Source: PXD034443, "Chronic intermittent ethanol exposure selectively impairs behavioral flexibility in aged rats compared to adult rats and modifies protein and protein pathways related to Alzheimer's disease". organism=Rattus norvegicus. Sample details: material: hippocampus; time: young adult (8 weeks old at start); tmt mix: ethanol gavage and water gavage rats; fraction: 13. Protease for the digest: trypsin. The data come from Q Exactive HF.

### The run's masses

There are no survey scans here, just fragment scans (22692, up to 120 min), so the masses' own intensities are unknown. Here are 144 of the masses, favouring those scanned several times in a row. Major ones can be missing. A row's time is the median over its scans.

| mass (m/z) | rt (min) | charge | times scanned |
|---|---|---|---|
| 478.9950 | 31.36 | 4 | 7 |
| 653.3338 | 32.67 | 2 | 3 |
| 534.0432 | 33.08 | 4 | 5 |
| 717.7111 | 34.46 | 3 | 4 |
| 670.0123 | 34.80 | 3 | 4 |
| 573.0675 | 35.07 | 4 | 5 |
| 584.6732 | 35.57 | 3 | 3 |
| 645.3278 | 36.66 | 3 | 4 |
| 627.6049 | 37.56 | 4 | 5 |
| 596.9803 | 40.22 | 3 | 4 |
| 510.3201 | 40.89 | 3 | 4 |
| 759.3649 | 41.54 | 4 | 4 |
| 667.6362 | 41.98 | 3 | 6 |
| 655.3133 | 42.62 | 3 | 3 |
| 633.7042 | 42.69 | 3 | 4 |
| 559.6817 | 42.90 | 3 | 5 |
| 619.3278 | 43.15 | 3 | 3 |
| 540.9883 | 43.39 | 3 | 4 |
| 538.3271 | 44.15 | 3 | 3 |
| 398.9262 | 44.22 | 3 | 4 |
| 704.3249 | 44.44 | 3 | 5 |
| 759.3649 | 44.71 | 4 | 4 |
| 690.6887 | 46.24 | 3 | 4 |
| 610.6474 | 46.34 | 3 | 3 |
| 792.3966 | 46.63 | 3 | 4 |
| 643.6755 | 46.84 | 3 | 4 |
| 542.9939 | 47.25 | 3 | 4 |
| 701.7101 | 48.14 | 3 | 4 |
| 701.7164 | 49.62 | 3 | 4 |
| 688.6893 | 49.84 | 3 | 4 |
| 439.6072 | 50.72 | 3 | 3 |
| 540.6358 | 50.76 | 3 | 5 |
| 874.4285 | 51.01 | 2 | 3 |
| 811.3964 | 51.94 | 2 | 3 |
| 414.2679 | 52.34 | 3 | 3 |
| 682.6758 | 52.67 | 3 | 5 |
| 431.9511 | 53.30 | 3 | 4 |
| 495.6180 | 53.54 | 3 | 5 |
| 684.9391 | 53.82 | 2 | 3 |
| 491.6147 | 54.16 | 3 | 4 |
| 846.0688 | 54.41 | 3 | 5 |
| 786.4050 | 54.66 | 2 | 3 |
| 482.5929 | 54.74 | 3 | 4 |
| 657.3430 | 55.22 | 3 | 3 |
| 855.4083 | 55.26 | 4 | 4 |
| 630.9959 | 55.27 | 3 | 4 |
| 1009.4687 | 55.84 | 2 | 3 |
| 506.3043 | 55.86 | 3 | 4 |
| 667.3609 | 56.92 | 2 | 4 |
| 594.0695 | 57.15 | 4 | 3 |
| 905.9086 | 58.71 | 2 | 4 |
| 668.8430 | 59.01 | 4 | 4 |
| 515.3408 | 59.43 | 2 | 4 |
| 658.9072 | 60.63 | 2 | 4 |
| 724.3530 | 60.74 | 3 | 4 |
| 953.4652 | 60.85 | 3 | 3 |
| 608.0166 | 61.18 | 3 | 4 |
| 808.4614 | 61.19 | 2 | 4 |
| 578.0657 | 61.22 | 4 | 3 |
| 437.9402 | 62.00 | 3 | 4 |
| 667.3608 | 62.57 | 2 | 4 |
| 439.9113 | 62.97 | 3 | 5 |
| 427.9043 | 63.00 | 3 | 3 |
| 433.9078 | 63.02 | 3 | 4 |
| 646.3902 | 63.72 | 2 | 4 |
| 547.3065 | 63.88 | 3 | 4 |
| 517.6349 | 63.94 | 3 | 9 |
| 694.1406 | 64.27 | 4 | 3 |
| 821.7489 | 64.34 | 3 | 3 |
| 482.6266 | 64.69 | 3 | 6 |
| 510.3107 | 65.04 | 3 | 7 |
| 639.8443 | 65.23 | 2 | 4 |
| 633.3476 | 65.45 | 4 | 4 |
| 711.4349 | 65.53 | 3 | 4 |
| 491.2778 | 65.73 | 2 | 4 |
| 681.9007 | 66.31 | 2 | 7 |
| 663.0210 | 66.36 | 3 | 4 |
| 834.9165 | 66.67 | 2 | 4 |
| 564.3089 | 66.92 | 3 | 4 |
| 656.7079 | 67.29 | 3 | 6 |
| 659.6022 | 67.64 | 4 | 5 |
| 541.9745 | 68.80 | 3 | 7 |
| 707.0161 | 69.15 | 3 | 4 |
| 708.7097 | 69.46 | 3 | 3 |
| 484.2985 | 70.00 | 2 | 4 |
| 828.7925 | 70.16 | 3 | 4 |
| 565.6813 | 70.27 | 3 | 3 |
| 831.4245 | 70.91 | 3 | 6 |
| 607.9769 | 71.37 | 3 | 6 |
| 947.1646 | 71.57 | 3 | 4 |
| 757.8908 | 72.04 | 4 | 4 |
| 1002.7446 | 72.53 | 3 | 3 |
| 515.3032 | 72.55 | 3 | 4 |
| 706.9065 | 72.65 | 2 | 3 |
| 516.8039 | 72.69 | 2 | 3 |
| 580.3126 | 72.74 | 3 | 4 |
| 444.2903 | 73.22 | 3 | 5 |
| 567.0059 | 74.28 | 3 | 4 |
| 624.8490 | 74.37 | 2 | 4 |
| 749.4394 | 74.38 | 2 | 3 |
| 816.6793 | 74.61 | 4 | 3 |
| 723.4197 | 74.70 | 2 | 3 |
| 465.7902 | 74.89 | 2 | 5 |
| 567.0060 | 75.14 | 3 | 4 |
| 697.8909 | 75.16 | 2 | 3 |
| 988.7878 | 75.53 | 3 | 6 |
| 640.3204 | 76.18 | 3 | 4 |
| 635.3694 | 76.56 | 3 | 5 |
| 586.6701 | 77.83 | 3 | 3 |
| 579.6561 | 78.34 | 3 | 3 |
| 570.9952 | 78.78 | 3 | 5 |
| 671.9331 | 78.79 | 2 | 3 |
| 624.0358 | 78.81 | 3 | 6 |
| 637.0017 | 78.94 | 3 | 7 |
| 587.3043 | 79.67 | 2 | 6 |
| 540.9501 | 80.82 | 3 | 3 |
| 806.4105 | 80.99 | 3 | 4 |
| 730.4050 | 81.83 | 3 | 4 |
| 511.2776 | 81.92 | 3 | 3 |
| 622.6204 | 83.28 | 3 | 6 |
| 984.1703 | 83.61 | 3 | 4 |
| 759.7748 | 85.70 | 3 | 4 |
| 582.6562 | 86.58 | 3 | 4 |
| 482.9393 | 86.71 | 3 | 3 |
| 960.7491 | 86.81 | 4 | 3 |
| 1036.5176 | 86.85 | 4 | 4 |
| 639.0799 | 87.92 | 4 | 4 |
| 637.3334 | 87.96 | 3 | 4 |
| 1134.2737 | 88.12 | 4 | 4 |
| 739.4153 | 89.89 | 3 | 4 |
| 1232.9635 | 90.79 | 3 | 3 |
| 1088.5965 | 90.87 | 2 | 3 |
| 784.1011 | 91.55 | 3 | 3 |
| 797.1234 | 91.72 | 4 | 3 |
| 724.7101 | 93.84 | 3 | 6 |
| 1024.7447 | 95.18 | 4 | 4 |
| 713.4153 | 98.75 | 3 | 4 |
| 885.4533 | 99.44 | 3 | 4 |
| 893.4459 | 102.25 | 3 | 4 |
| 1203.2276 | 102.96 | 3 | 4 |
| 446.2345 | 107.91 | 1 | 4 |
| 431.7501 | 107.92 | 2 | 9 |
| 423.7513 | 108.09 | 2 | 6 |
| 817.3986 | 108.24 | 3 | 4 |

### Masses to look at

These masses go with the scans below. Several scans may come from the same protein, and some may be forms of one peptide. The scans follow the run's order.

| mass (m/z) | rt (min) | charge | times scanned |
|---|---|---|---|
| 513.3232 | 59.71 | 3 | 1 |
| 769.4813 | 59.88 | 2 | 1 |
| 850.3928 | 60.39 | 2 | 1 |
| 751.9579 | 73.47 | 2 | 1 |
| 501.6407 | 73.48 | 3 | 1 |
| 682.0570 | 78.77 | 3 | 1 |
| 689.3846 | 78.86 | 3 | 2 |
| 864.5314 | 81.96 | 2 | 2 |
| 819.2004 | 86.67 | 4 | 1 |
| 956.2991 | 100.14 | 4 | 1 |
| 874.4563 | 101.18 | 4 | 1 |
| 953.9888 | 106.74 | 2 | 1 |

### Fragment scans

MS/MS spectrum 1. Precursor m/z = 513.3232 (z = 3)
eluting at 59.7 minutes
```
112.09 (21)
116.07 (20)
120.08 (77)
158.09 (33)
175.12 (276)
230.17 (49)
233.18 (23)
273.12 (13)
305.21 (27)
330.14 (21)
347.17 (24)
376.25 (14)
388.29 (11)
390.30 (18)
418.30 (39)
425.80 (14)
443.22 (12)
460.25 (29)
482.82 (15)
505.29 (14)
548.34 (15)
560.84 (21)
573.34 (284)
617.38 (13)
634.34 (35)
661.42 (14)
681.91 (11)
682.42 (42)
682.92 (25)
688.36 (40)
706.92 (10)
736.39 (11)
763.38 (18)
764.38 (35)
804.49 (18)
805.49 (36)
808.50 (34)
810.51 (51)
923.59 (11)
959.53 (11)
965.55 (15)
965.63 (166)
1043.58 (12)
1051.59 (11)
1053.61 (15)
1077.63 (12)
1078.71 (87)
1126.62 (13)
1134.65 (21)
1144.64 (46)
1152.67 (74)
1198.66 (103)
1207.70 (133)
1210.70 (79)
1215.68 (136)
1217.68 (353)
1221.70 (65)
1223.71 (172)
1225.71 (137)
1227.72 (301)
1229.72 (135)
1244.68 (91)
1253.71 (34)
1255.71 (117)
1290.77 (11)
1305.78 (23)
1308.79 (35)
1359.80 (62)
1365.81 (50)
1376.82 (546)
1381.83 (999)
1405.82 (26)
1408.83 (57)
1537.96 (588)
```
Top hit: (tmtpro)-IK(tmtpro)DILGDR - near certain
Protein: Amine oxidase [flavin-containing] B (Maob, P19643)
Peak assignments: 175.12 y1; 347.17 y3; 460.25 y4; 573.34 y5; 688.36 y6; 560.84 y7^2; 418.30 b1; 425.80 b2^2; 965.63 b3; 1078.71 b4; 682.42 b7^2; 158.09 y1-NH3; 273.12 y2-NH3; 330.14 y3-NH3; 443.22 y4-NH3; 390.30 a1; 1537.96 p; 112.09 imm(R-NH3); 305.21 whole tag

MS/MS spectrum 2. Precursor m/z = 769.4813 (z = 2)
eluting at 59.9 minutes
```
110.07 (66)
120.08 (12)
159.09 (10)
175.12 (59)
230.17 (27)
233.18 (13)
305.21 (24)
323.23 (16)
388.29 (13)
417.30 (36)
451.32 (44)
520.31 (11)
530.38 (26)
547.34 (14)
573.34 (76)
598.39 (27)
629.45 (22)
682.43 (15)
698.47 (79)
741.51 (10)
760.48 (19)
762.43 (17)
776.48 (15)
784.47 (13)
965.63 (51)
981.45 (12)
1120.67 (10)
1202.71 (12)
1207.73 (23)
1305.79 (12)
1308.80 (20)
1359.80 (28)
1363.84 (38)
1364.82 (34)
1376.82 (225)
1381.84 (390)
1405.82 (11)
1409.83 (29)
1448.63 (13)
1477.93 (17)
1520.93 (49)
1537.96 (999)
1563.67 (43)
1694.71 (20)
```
Same neutral mass as scan 1, at another charge and at about the same time. The peaks in common include scan 1's b3, b7^2, y1 and y5.
Top hit: (tmtpro)-IK(tmtpro)DILGDR - likely; or (tmtpro)-LDK(tmtpro)LDGLR - long shot
More than one peptide fits the precursor and some of the fragments.
Protein: Amine oxidase [flavin-containing] B (Maob, P19643), if the peptide is right
Peak assignments (first sequence): 175.12 y1; 573.34 y5; 1120.67 y7; 965.63 b3; 1363.84 b7; 682.43 b7^2; 760.48 p-H2O^2; 1537.96 p; 305.21 whole tag

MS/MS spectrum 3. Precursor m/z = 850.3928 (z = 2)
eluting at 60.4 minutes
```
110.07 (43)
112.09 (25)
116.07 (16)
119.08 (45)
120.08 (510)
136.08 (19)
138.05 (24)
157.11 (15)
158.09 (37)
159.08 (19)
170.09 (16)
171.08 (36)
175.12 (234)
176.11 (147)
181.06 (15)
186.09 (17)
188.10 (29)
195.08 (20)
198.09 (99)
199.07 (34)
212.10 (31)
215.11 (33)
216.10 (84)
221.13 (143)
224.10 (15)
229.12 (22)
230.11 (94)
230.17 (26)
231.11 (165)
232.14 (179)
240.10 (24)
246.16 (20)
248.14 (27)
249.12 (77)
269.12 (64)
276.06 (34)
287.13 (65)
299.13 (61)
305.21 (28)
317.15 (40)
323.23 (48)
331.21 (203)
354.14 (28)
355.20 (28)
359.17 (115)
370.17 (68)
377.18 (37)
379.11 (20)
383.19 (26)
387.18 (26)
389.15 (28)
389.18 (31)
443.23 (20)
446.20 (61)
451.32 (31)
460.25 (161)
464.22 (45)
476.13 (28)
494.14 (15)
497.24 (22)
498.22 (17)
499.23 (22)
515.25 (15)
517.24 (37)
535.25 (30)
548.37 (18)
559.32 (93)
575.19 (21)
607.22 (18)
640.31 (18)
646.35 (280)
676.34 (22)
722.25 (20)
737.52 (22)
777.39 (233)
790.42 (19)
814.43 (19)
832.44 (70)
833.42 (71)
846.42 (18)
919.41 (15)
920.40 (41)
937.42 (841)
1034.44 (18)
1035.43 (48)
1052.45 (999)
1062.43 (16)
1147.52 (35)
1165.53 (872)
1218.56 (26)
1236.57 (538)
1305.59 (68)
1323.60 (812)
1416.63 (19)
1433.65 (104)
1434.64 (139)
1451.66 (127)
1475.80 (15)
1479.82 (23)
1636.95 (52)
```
Top hit: FTQSALDC(cam)MSVEVGR - near certain
Protein: Dynactin subunit 1 (Dctn1, P28023)
Peak assignments: 175.12 y1; 232.14 y2; 331.21 y3; 460.25 y4; 559.32 y5; 646.35 y6; 777.39 y7; 937.42 y8; 1052.45 y9; 1165.53 y10; 1236.57 y11; 1323.60 y12; 1451.66 y13; 249.12 b2; 377.18 b3; 464.22 b4; 535.25 b5; 157.11 y1-H2O; 158.09 y1-NH3; 215.11 y2-NH3; 443.23 y4-NH3; 919.41 y8-H2O; 920.40 y8-NH3; 1034.44 y9-H2O; 1035.43 y9-NH3; 1147.52 y10-H2O; 1218.56 y11-H2O; 1305.59 y12-H2O; 1433.65 y13-H2O; 1434.64 y13-NH3; 231.11 b2-H2O; 359.17 b3-H2O; 446.20 b4-H2O; 517.24 b5-H2O; 221.13 a2; 159.08 int(SA); 188.10 int(QS-CO); 198.09 int(QS-H2O); 212.10 int(TQ-H2O); 216.10 int(QS); 229.12 int(LD); 230.11 int(TQ); 269.12 int(QSA-H2O); 276.06 int(DC(cam)); 287.13 int(QSA); 299.13 int(TQS-H2O); 317.15 int(TQS); 379.11 int(C(cam)MS); 389.15 int(LDC(cam)); 494.14 int(DC(cam)MS); 112.09 imm(R-NH3); 120.08 imm(F)

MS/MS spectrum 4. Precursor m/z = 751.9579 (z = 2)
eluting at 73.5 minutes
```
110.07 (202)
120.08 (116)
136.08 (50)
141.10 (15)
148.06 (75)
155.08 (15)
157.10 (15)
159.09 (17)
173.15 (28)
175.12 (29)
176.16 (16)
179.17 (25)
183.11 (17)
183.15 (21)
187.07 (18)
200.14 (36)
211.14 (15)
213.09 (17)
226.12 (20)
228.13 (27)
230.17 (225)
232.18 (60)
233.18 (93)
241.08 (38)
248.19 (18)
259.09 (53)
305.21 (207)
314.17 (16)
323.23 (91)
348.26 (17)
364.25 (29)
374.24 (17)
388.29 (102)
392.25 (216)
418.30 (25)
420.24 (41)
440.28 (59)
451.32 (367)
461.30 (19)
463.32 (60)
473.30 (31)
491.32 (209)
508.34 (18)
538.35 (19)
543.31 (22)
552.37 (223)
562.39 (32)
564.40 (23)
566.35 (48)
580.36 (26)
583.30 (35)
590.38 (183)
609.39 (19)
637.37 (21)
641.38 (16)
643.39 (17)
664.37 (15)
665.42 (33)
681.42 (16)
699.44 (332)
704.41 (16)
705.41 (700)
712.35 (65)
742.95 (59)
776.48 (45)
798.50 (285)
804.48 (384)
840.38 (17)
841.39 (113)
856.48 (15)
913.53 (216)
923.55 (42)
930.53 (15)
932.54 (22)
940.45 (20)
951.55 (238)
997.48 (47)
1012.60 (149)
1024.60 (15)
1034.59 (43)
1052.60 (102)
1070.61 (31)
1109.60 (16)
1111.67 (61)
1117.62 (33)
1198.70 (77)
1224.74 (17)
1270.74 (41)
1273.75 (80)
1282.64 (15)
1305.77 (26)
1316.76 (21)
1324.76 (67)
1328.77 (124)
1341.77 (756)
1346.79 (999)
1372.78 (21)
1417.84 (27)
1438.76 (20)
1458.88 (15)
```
Top hit: (tmtpro)-SVVDVFTK(tmtpro) - near certain
Protein: N-acetyltransferase 8B (Nat8b, Q9JIY6) (or a close relative)
Peak assignments: 451.32 y1; 552.37 y2; 699.44 y3; 798.50 y4; 913.53 y5; 1012.60 y6; 1111.67 y7; 392.25 b1; 491.32 b2; 590.38 b3; 705.41 b4; 804.48 b5; 951.55 b6; 1052.60 b7; 681.42 y3-H2O; 473.30 b2-H2O; 1034.59 b7-H2O; 364.25 a1; 463.32 a2; 562.39 a3; 776.48 a5; 923.55 a6; 1024.60 a7; 742.95 p-H2O^2; 314.17 int(VVD); 120.08 imm(F); 305.21 whole tag

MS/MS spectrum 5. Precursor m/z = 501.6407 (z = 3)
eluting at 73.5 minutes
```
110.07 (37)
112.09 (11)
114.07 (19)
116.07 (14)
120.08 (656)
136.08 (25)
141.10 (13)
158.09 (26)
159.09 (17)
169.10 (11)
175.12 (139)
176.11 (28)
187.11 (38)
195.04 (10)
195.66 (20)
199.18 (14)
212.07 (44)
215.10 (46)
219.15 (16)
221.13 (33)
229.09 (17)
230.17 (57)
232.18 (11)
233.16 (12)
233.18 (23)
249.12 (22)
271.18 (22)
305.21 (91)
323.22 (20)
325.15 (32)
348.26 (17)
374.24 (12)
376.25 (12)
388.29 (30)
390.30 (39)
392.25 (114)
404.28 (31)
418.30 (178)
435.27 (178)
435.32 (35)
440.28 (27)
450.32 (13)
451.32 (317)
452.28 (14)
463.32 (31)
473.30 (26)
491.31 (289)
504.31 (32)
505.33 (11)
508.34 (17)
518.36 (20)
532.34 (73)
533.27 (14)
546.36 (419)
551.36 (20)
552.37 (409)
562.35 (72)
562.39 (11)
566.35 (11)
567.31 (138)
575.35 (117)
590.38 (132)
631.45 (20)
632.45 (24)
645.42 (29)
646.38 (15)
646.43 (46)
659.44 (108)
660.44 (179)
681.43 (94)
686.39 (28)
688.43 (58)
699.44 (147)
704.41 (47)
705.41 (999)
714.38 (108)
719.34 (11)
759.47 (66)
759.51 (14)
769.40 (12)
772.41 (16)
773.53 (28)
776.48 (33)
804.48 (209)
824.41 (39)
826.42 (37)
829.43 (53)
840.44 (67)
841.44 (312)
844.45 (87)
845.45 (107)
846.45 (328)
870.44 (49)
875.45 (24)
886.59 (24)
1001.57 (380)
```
The same neutral mass as scan 4, at another charge and at about the same time. The peaks in common include that scan's b1, b2, b3, b4, b5, y1, y2 and y3.
Top hit: (tmtpro)-SVVDVFTK(tmtpro) - near certain
Protein: N-acetyltransferase 8B (Nat8b, Q9JIY6) (or a close relative)
Peak assignments: 451.32 y1; 552.37 y2; 699.44 y3; 392.25 b1; 491.31 b2; 590.38 b3; 705.41 b4; 804.48 b5; 681.43 y3-H2O; 473.30 b2-H2O; 463.32 a2; 562.39 a3; 776.48 a5; 187.11 int(VD-CO); 215.10 int(VD); 221.13 int(FT-CO); 249.12 int(FT); 120.08 imm(F); 305.21 whole tag

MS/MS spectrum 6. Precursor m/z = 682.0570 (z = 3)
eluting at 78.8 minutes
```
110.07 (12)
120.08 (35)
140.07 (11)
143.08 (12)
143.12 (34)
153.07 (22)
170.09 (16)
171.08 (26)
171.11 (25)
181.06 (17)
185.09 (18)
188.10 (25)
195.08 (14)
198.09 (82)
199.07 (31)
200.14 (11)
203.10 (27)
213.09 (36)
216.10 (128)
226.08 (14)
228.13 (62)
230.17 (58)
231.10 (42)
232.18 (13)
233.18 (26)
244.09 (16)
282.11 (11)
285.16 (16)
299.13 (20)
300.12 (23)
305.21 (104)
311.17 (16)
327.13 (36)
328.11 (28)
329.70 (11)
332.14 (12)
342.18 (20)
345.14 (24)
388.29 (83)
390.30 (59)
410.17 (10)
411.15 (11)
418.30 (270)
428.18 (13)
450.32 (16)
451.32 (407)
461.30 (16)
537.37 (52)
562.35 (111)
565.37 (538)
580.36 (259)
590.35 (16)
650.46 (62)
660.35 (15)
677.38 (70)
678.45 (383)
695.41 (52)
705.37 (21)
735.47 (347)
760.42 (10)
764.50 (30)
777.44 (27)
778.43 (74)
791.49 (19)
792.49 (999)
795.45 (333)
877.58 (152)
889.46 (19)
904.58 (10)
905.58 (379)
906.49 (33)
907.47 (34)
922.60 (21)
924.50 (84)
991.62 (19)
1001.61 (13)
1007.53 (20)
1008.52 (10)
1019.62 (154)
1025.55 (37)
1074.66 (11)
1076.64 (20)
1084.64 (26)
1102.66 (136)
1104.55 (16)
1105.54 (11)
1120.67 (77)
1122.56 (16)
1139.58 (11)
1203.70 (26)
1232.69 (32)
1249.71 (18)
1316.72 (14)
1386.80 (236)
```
Top hit: (tmtpro)-LFIGGLNTETNEK(tmtpro) - near certain
Protein: RNA-binding motif protein, X chromosome (Rbmx, Q4V898) (or a close relative)
Peak assignments: 451.32 y1; 580.36 y2; 795.45 y4; 924.50 y5; 1025.55 y6; 1139.58 y7; 418.30 b1; 565.37 b2; 678.45 b3; 735.47 b4; 792.49 b5; 905.58 b6; 1019.62 b7; 1120.67 b8; 1249.71 b9; 562.35 y2-H2O; 677.38 y3-NH3; 777.44 y4-H2O; 778.43 y4-NH3; 906.49 y5-H2O; 907.47 y5-NH3; 1007.53 y6-H2O; 1008.52 y6-NH3; 1122.56 y7-NH3; 1001.61 b7-H2O; 1102.66 b8-H2O; 1232.69 b9-NH3; 390.30 a1; 537.37 a2; 650.46 a3; 764.50 a5; 877.58 a6; 991.62 a7; 143.12 int(IG-CO); 171.11 int(IG); 188.10 int(NT-CO); 198.09 int(NT-H2O); 200.14 int(LN-CO); 203.10 int(TE-CO); 213.09 int(TE-H2O); 216.10 int(NT); 226.08 int(NE-H2O); 228.13 int(LN); 231.10 int(TE); 244.09 int(NE); 285.16 int(GLN); 327.13 int(NTE-H2O); 332.14 int(TET); 342.18 int(GGLN); 345.14 int(NTE); 120.08 imm(F); 305.21 whole tag

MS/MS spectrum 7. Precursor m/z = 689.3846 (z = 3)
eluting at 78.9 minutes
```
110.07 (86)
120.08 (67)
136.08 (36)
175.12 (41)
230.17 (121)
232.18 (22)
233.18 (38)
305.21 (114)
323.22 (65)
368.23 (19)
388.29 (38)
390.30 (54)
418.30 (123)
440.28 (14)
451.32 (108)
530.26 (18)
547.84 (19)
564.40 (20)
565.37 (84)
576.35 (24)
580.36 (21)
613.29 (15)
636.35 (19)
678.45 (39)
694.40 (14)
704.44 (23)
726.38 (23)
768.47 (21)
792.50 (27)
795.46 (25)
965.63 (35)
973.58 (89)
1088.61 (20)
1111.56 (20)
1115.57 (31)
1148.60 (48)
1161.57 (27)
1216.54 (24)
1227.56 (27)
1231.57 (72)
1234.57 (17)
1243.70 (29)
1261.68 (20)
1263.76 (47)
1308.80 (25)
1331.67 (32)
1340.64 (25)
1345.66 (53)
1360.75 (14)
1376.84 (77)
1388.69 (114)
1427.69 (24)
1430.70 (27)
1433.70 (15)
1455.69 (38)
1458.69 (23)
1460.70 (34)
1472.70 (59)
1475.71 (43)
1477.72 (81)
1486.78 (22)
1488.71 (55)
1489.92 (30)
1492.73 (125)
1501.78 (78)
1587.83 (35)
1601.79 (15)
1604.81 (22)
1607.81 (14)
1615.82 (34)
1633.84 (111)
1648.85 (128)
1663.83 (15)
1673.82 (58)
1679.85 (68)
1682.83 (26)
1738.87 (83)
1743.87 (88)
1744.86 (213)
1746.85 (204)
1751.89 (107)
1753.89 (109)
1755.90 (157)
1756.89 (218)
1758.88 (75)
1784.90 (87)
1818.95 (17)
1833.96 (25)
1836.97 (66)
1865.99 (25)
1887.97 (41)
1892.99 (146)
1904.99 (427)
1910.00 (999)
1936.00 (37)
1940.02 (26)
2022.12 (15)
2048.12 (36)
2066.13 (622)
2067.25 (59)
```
Top hit: (tmtpro)-LFIGGLNTETNEK(tmtpro) and a sodium ion in place of a proton (+21.982 Da), position not fixed by the fragments - toss-up
Protein: RNA-binding motif protein, X chromosome (Rbmx, Q4V898) (or a close relative), if the peptide is right
Peak assignments: 451.32 y1; 580.36 y2; 694.40 y3; 795.46 y4; 1161.57 y7; 1331.67 y9; 1388.69 y10; 1501.78 y11; 1648.85 y12; 418.30 b1; 565.37 b2; 678.45 b3; 792.50 b5; 1486.78 b11; 1615.82 b12; 390.30 a1; 1587.83 a12; 2066.13 p; 120.08 imm(F); 305.21 whole tag

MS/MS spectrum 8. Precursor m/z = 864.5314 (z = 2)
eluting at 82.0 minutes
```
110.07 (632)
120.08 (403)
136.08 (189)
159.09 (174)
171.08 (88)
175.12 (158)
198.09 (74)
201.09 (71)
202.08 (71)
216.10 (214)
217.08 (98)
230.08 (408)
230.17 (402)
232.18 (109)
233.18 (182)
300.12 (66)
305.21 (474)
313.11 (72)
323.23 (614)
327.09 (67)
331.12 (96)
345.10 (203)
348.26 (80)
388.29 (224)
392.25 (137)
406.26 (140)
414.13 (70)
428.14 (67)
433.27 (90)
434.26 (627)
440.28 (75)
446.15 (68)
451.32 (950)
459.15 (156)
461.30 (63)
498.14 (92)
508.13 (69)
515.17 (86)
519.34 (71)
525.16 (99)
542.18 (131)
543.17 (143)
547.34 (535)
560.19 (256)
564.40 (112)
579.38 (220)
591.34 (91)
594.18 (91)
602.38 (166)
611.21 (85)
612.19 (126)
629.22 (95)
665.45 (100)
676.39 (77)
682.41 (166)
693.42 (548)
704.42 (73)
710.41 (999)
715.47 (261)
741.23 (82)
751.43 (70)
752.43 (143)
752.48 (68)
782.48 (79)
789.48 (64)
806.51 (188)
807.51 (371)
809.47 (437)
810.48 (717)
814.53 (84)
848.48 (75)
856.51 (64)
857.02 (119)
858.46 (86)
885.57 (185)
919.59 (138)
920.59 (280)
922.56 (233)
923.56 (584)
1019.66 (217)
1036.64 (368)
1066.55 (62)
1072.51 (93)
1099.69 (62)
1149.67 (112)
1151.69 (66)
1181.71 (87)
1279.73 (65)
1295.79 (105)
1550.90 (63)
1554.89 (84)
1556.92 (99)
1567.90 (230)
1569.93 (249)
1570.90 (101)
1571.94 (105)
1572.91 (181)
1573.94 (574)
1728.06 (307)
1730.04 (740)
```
Top hit: (tmtpro)-ELYVILNQK(tmtpro) - near certain
Protein: Similar to CG14980-PB, isoform CRA_a (RGD1306410, A6K1I5)
Peak assignments: 451.32 y1; 579.38 y2; 693.42 y3; 806.51 y4; 919.59 y5; 434.26 b1; 547.34 b2; 710.41 b3; 809.47 b4; 922.56 b5; 676.39 y3-NH3; 789.48 y4-NH3; 406.26 a1; 519.34 a2; 682.41 a3; 1728.06 p; 136.08 imm(Y); 305.21 whole tag

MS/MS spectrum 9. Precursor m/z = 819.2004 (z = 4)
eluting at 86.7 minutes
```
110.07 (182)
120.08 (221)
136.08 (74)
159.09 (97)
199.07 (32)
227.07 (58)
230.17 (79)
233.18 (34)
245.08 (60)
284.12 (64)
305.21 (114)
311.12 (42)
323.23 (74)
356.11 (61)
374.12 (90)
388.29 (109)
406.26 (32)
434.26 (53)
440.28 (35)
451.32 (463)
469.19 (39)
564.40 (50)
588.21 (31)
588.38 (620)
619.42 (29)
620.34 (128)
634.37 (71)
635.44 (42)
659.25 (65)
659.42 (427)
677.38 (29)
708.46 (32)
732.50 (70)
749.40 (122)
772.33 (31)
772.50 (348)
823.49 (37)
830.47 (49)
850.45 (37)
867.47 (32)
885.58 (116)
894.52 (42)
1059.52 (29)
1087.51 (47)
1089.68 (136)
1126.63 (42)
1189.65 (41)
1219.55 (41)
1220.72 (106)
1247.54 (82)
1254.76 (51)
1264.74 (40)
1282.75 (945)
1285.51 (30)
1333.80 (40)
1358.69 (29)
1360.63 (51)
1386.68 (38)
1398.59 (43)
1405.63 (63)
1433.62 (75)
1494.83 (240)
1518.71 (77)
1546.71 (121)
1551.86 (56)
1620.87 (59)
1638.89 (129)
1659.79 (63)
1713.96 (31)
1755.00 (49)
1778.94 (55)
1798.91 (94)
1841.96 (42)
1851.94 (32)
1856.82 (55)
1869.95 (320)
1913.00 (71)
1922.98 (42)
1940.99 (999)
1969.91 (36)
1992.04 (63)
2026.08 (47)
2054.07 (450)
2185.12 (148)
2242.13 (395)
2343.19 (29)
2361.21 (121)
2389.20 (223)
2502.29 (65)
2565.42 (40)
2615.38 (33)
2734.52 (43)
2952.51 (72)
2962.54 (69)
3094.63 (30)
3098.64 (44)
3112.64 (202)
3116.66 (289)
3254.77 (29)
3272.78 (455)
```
Top hit: (tmtpro)-TLDDTK(tmtpro)PDGSC(cam)AAIMGFILAHK(tmtpro) - near certain
Protein: Amine oxidase [flavin-containing] B (Maob, P19643)
Peak assignments: 451.32 y1; 588.38 y2; 659.42 y3; 772.50 y4; 885.58 y5; 1089.68 y7; 1220.72 y8; 1333.80 y9; 1992.04 y16; 406.26 b1; 634.37 b3; 749.40 b4; 850.45 b5; 1282.75 b6; 1494.83 b8; 1551.86 b9; 1638.89 b10; 1798.91 b11; 1869.95 b12; 1940.99 b13; 2054.07 b14; 2185.12 b15; 2242.13 b16; 2389.20 b17; 2502.29 b18; 2615.38 b19; 1264.74 b6-H2O; 1620.87 b10-H2O; 1851.94 b12-H2O; 1922.98 b13-H2O; 1254.76 a6; 1841.96 a12; 1913.00 a13; 2026.08 a14; 2361.21 a17; 588.21 int(PDGSC(cam)A); 110.07 imm(H); 120.08 imm(F); 305.21 whole tag

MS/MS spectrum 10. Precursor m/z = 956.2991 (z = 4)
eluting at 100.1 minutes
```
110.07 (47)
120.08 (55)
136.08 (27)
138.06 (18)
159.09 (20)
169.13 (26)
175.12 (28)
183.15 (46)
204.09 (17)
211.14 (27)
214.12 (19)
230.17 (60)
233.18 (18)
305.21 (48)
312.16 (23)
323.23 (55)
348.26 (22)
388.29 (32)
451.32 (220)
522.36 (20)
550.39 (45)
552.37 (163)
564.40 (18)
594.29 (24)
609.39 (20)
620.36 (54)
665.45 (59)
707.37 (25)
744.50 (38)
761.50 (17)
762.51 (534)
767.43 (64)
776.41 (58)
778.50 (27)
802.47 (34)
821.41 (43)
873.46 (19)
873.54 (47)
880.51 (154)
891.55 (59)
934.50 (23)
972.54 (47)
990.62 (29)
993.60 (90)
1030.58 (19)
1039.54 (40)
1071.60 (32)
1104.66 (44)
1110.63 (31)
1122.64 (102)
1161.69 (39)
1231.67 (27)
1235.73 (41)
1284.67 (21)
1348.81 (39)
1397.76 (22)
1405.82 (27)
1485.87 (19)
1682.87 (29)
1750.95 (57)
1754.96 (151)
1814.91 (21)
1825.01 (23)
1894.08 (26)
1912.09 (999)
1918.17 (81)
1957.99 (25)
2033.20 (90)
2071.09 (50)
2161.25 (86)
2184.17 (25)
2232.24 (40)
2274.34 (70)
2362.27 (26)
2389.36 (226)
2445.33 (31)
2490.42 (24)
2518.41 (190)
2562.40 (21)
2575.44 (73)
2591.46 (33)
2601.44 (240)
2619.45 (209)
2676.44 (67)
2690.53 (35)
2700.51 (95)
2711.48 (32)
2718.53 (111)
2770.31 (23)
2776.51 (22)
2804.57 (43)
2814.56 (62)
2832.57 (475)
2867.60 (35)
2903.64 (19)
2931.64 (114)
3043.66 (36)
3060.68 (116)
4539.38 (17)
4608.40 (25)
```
Top hit: (tmtpro)-SLDFLIELLHK(tmtpro)DQLDETVNVEPLTK(tmtpro) - near certain
Protein: Dynactin subunit 1 (Dctn1, P28023)
Peak assignments: 451.32 y1; 552.37 y2; 665.45 y3; 762.51 y4; 891.55 y5; 990.62 y6; 1104.66 y7; 620.36 b3; 767.43 b4; 880.51 b5; 993.60 b6; 1122.64 b7; 1235.73 b8; 1348.81 b9; 1485.87 b10; 1918.17 b11; 2033.20 b12; 2161.25 b13; 2274.34 b14; 2389.36 b15; 2518.41 b16; 2619.45 b17; 2718.53 b18; 2832.57 b19; 2931.64 b20; 3060.68 b21; 744.50 y4-H2O; 873.54 y5-H2O; 2601.44 b17-H2O; 2814.56 b19-H2O; 3043.66 b21-NH3; 2490.42 a16; 2591.46 a17; 2690.53 a18; 2804.57 a19; 2903.64 a20; 183.15 int(PL-CO); 211.14 int(PL); 214.12 int(VN); 110.07 imm(H); 120.08 imm(F); 305.21 whole tag

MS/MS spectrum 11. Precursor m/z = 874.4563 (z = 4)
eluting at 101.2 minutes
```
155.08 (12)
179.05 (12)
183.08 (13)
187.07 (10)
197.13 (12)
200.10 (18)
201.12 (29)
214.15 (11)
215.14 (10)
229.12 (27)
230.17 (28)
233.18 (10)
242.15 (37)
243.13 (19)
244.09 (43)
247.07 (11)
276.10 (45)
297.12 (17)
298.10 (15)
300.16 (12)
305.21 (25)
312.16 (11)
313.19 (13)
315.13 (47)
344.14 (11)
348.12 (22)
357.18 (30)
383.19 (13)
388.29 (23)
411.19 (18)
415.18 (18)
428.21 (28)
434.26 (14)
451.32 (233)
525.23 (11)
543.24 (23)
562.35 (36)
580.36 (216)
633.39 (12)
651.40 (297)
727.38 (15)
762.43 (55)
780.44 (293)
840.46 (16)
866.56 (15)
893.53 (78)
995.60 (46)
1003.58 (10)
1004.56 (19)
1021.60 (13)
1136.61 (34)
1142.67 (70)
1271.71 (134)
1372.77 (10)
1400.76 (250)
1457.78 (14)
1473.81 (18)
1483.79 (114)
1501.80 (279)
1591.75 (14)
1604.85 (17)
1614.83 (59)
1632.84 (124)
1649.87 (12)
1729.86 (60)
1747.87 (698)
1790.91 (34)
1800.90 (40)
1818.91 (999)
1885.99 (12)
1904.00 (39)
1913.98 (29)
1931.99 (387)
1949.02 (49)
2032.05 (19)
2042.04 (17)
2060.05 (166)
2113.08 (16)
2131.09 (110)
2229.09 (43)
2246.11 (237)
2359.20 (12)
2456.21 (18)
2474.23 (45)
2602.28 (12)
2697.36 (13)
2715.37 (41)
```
Top hit: (tmtpro)-EK(tmtpro)EFEETMDALQADIDQLEAEK(tmtpro) - near certain
Protein: Dynactin subunit 1 (Dctn1, P28023)
Peak assignments: 451.32 y1; 580.36 y2; 651.40 y3; 780.44 y4; 893.53 y5; 1136.61 y7; 434.26 b1; 866.56 b2; 995.60 b3; 1142.67 b4; 1271.71 b5; 1400.76 b6; 1501.80 b7; 1632.84 b8; 1747.87 b9; 1818.91 b10; 1931.99 b11; 2060.05 b12; 2131.09 b13; 2246.11 b14; 2359.20 b15; 2474.23 b16; 2602.28 b17; 2715.37 b18; 562.35 y2-H2O; 633.39 y3-H2O; 762.43 y4-H2O; 1003.58 y6-H2O; 1004.56 y6-NH3; 1483.79 b7-H2O; 1614.83 b8-H2O; 1729.86 b9-H2O; 1800.90 b10-H2O; 1913.98 b11-H2O; 2042.04 b12-H2O; 2113.08 b13-H2O; 2229.09 b14-NH3; 2456.21 b16-H2O; 2697.36 b18-H2O; 1372.77 a6; 1473.81 a7; 1604.85 a8; 1790.91 a10; 1904.00 a11; 2032.05 a12; 187.07 int(DA); 200.10 int(QA); 201.12 int(DI-CO); 214.15 int(LQ-CO); 215.14 int(LE-CO); 229.12 int(DI); 242.15 int(LQ); 243.13 int(LE); 244.09 int(DQ); 247.07 int(MD); 300.16 int(DAL); 313.19 int(ALQ); 315.13 int(QAD); 344.14 int(DID); 348.12 int(TMD); 357.18 int(IDQ); 415.18 int(ADID); 428.21 int(DALQ); 305.21 whole tag

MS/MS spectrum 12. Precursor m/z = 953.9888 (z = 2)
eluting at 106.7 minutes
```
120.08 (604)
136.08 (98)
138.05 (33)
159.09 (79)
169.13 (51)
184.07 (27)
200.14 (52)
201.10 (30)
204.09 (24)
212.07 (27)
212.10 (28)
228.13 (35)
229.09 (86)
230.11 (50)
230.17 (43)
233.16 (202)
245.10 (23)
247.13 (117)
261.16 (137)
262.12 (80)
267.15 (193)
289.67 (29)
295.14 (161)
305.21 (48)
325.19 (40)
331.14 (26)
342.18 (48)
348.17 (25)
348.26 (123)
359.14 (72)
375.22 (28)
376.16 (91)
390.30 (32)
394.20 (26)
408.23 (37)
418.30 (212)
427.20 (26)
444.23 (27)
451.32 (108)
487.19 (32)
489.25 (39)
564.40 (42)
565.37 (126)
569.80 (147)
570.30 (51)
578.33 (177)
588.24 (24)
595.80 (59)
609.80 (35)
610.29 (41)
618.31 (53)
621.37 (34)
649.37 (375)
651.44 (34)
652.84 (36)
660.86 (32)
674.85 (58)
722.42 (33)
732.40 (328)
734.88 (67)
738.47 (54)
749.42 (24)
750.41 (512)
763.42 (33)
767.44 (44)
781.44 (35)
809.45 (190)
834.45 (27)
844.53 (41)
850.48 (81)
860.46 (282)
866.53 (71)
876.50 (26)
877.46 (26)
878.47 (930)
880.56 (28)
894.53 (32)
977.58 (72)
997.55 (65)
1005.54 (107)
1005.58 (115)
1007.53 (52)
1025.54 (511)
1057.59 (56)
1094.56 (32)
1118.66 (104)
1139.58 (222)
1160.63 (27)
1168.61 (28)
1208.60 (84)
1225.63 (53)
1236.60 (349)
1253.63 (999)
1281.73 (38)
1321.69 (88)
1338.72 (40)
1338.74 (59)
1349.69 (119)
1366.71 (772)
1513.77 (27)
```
Top hit: (tmtpro)-LC(cam)ATQFNNIFFLD - near certain
Protein: Similar to CG14980-PB, isoform CRA_a (RGD1306410, A6K1I5)
Peak assignments: 247.13 y2; 394.20 y3; 418.30 b1; 578.33 b2; 649.37 b3; 750.41 b4; 878.47 b5; 1025.54 b6; 1139.58 b7; 1253.63 b8; 1366.71 b9; 1513.77 b10; 732.40 b4-H2O; 860.46 b5-H2O; 1007.53 b6-H2O; 1236.60 b8-NH3; 1349.69 b9-NH3; 390.30 a1; 621.37 a3; 722.42 a4; 850.48 a5; 997.55 a6; 1225.63 a8; 1338.72 a9; 200.14 int(NI-CO); 201.10 int(NN-CO); 212.10 int(TQ-H2O); 228.13 int(NI); 229.09 int(NN); 230.11 int(TQ); 233.16 int(IF-CO); 261.16 int(IF); 262.12 int(FN); 267.15 int(FF-CO); 295.14 int(FF); 342.18 int(NNI); 376.16 int(FNN); 408.23 int(IFF); 489.25 int(FNNI); 120.08 imm(F); 305.21 whole tag

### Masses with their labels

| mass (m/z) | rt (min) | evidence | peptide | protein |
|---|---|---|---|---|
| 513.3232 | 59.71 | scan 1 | (tmtpro)-IK(tmtpro)DILGDR | Maob |
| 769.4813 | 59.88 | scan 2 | (tmtpro)-IK(tmtpro)DILGDR (uncertain) | Maob, if the peptide is right |
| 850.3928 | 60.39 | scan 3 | FTQSALDC(cam)MSVEVGR | Dctn1 |
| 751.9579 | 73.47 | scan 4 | (tmtpro)-SVVDVFTK(tmtpro) | Nat8b (or a close relative) |
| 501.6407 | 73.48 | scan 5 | (tmtpro)-SVVDVFTK(tmtpro) | Nat8b (or a close relative) |
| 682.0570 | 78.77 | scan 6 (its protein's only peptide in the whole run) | (tmtpro)-LFIGGLNTETNEK(tmtpro) | Rbmx (or a close relative) (rests on one peptide) |
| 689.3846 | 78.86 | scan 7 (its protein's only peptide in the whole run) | (tmtpro)-LFIGGLNTETNEK(tmtpro) plus a sodium ion in place of a proton (+21.982 Da), site not determined (only a guess) | Rbmx (or a close relative), if the peptide is right (rests on one peptide) |
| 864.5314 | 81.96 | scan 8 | (tmtpro)-ELYVILNQK(tmtpro) | Similar to CG14980-PB, isoform CRA_a (A6K1I5) |
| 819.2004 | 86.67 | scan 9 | (tmtpro)-TLDDTK(tmtpro)PDGSC(cam)AAIMGFILAHK(tmtpro) | Maob |
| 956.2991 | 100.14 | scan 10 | (tmtpro)-SLDFLIELLHK(tmtpro)DQLDETVNVEPLTK(tmtpro) | Dctn1 |
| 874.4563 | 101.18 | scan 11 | (tmtpro)-EK(tmtpro)EFEETMDALQADIDQLEAEK(tmtpro) | Dctn1 |
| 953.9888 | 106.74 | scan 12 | (tmtpro)-LC(cam)ATQFNNIFFLD | Similar to CG14980-PB, isoform CRA_a (A6K1I5) |

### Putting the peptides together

- Scans 1 and 9: 2 peptides of Amine oxidase [flavin-containing] B (Maob, P19643). These scans cover residues 221-228 and 327-348 of its 520 residues. Scan 2 may belong here too.
- Scans 3, 10 and 11: 3 peptides of Dynactin subunit 1 (Dctn1, P28023). These scans cover residues 697-721, 751-765 and 1008-1029 of its 1280 residues.
- Scans 8 and 12: 2 peptides of Similar to CG14980-PB, isoform CRA_a (RGD1306410, A6K1I5). These scans cover residues 347-355 and 369-381 of its 381 residues.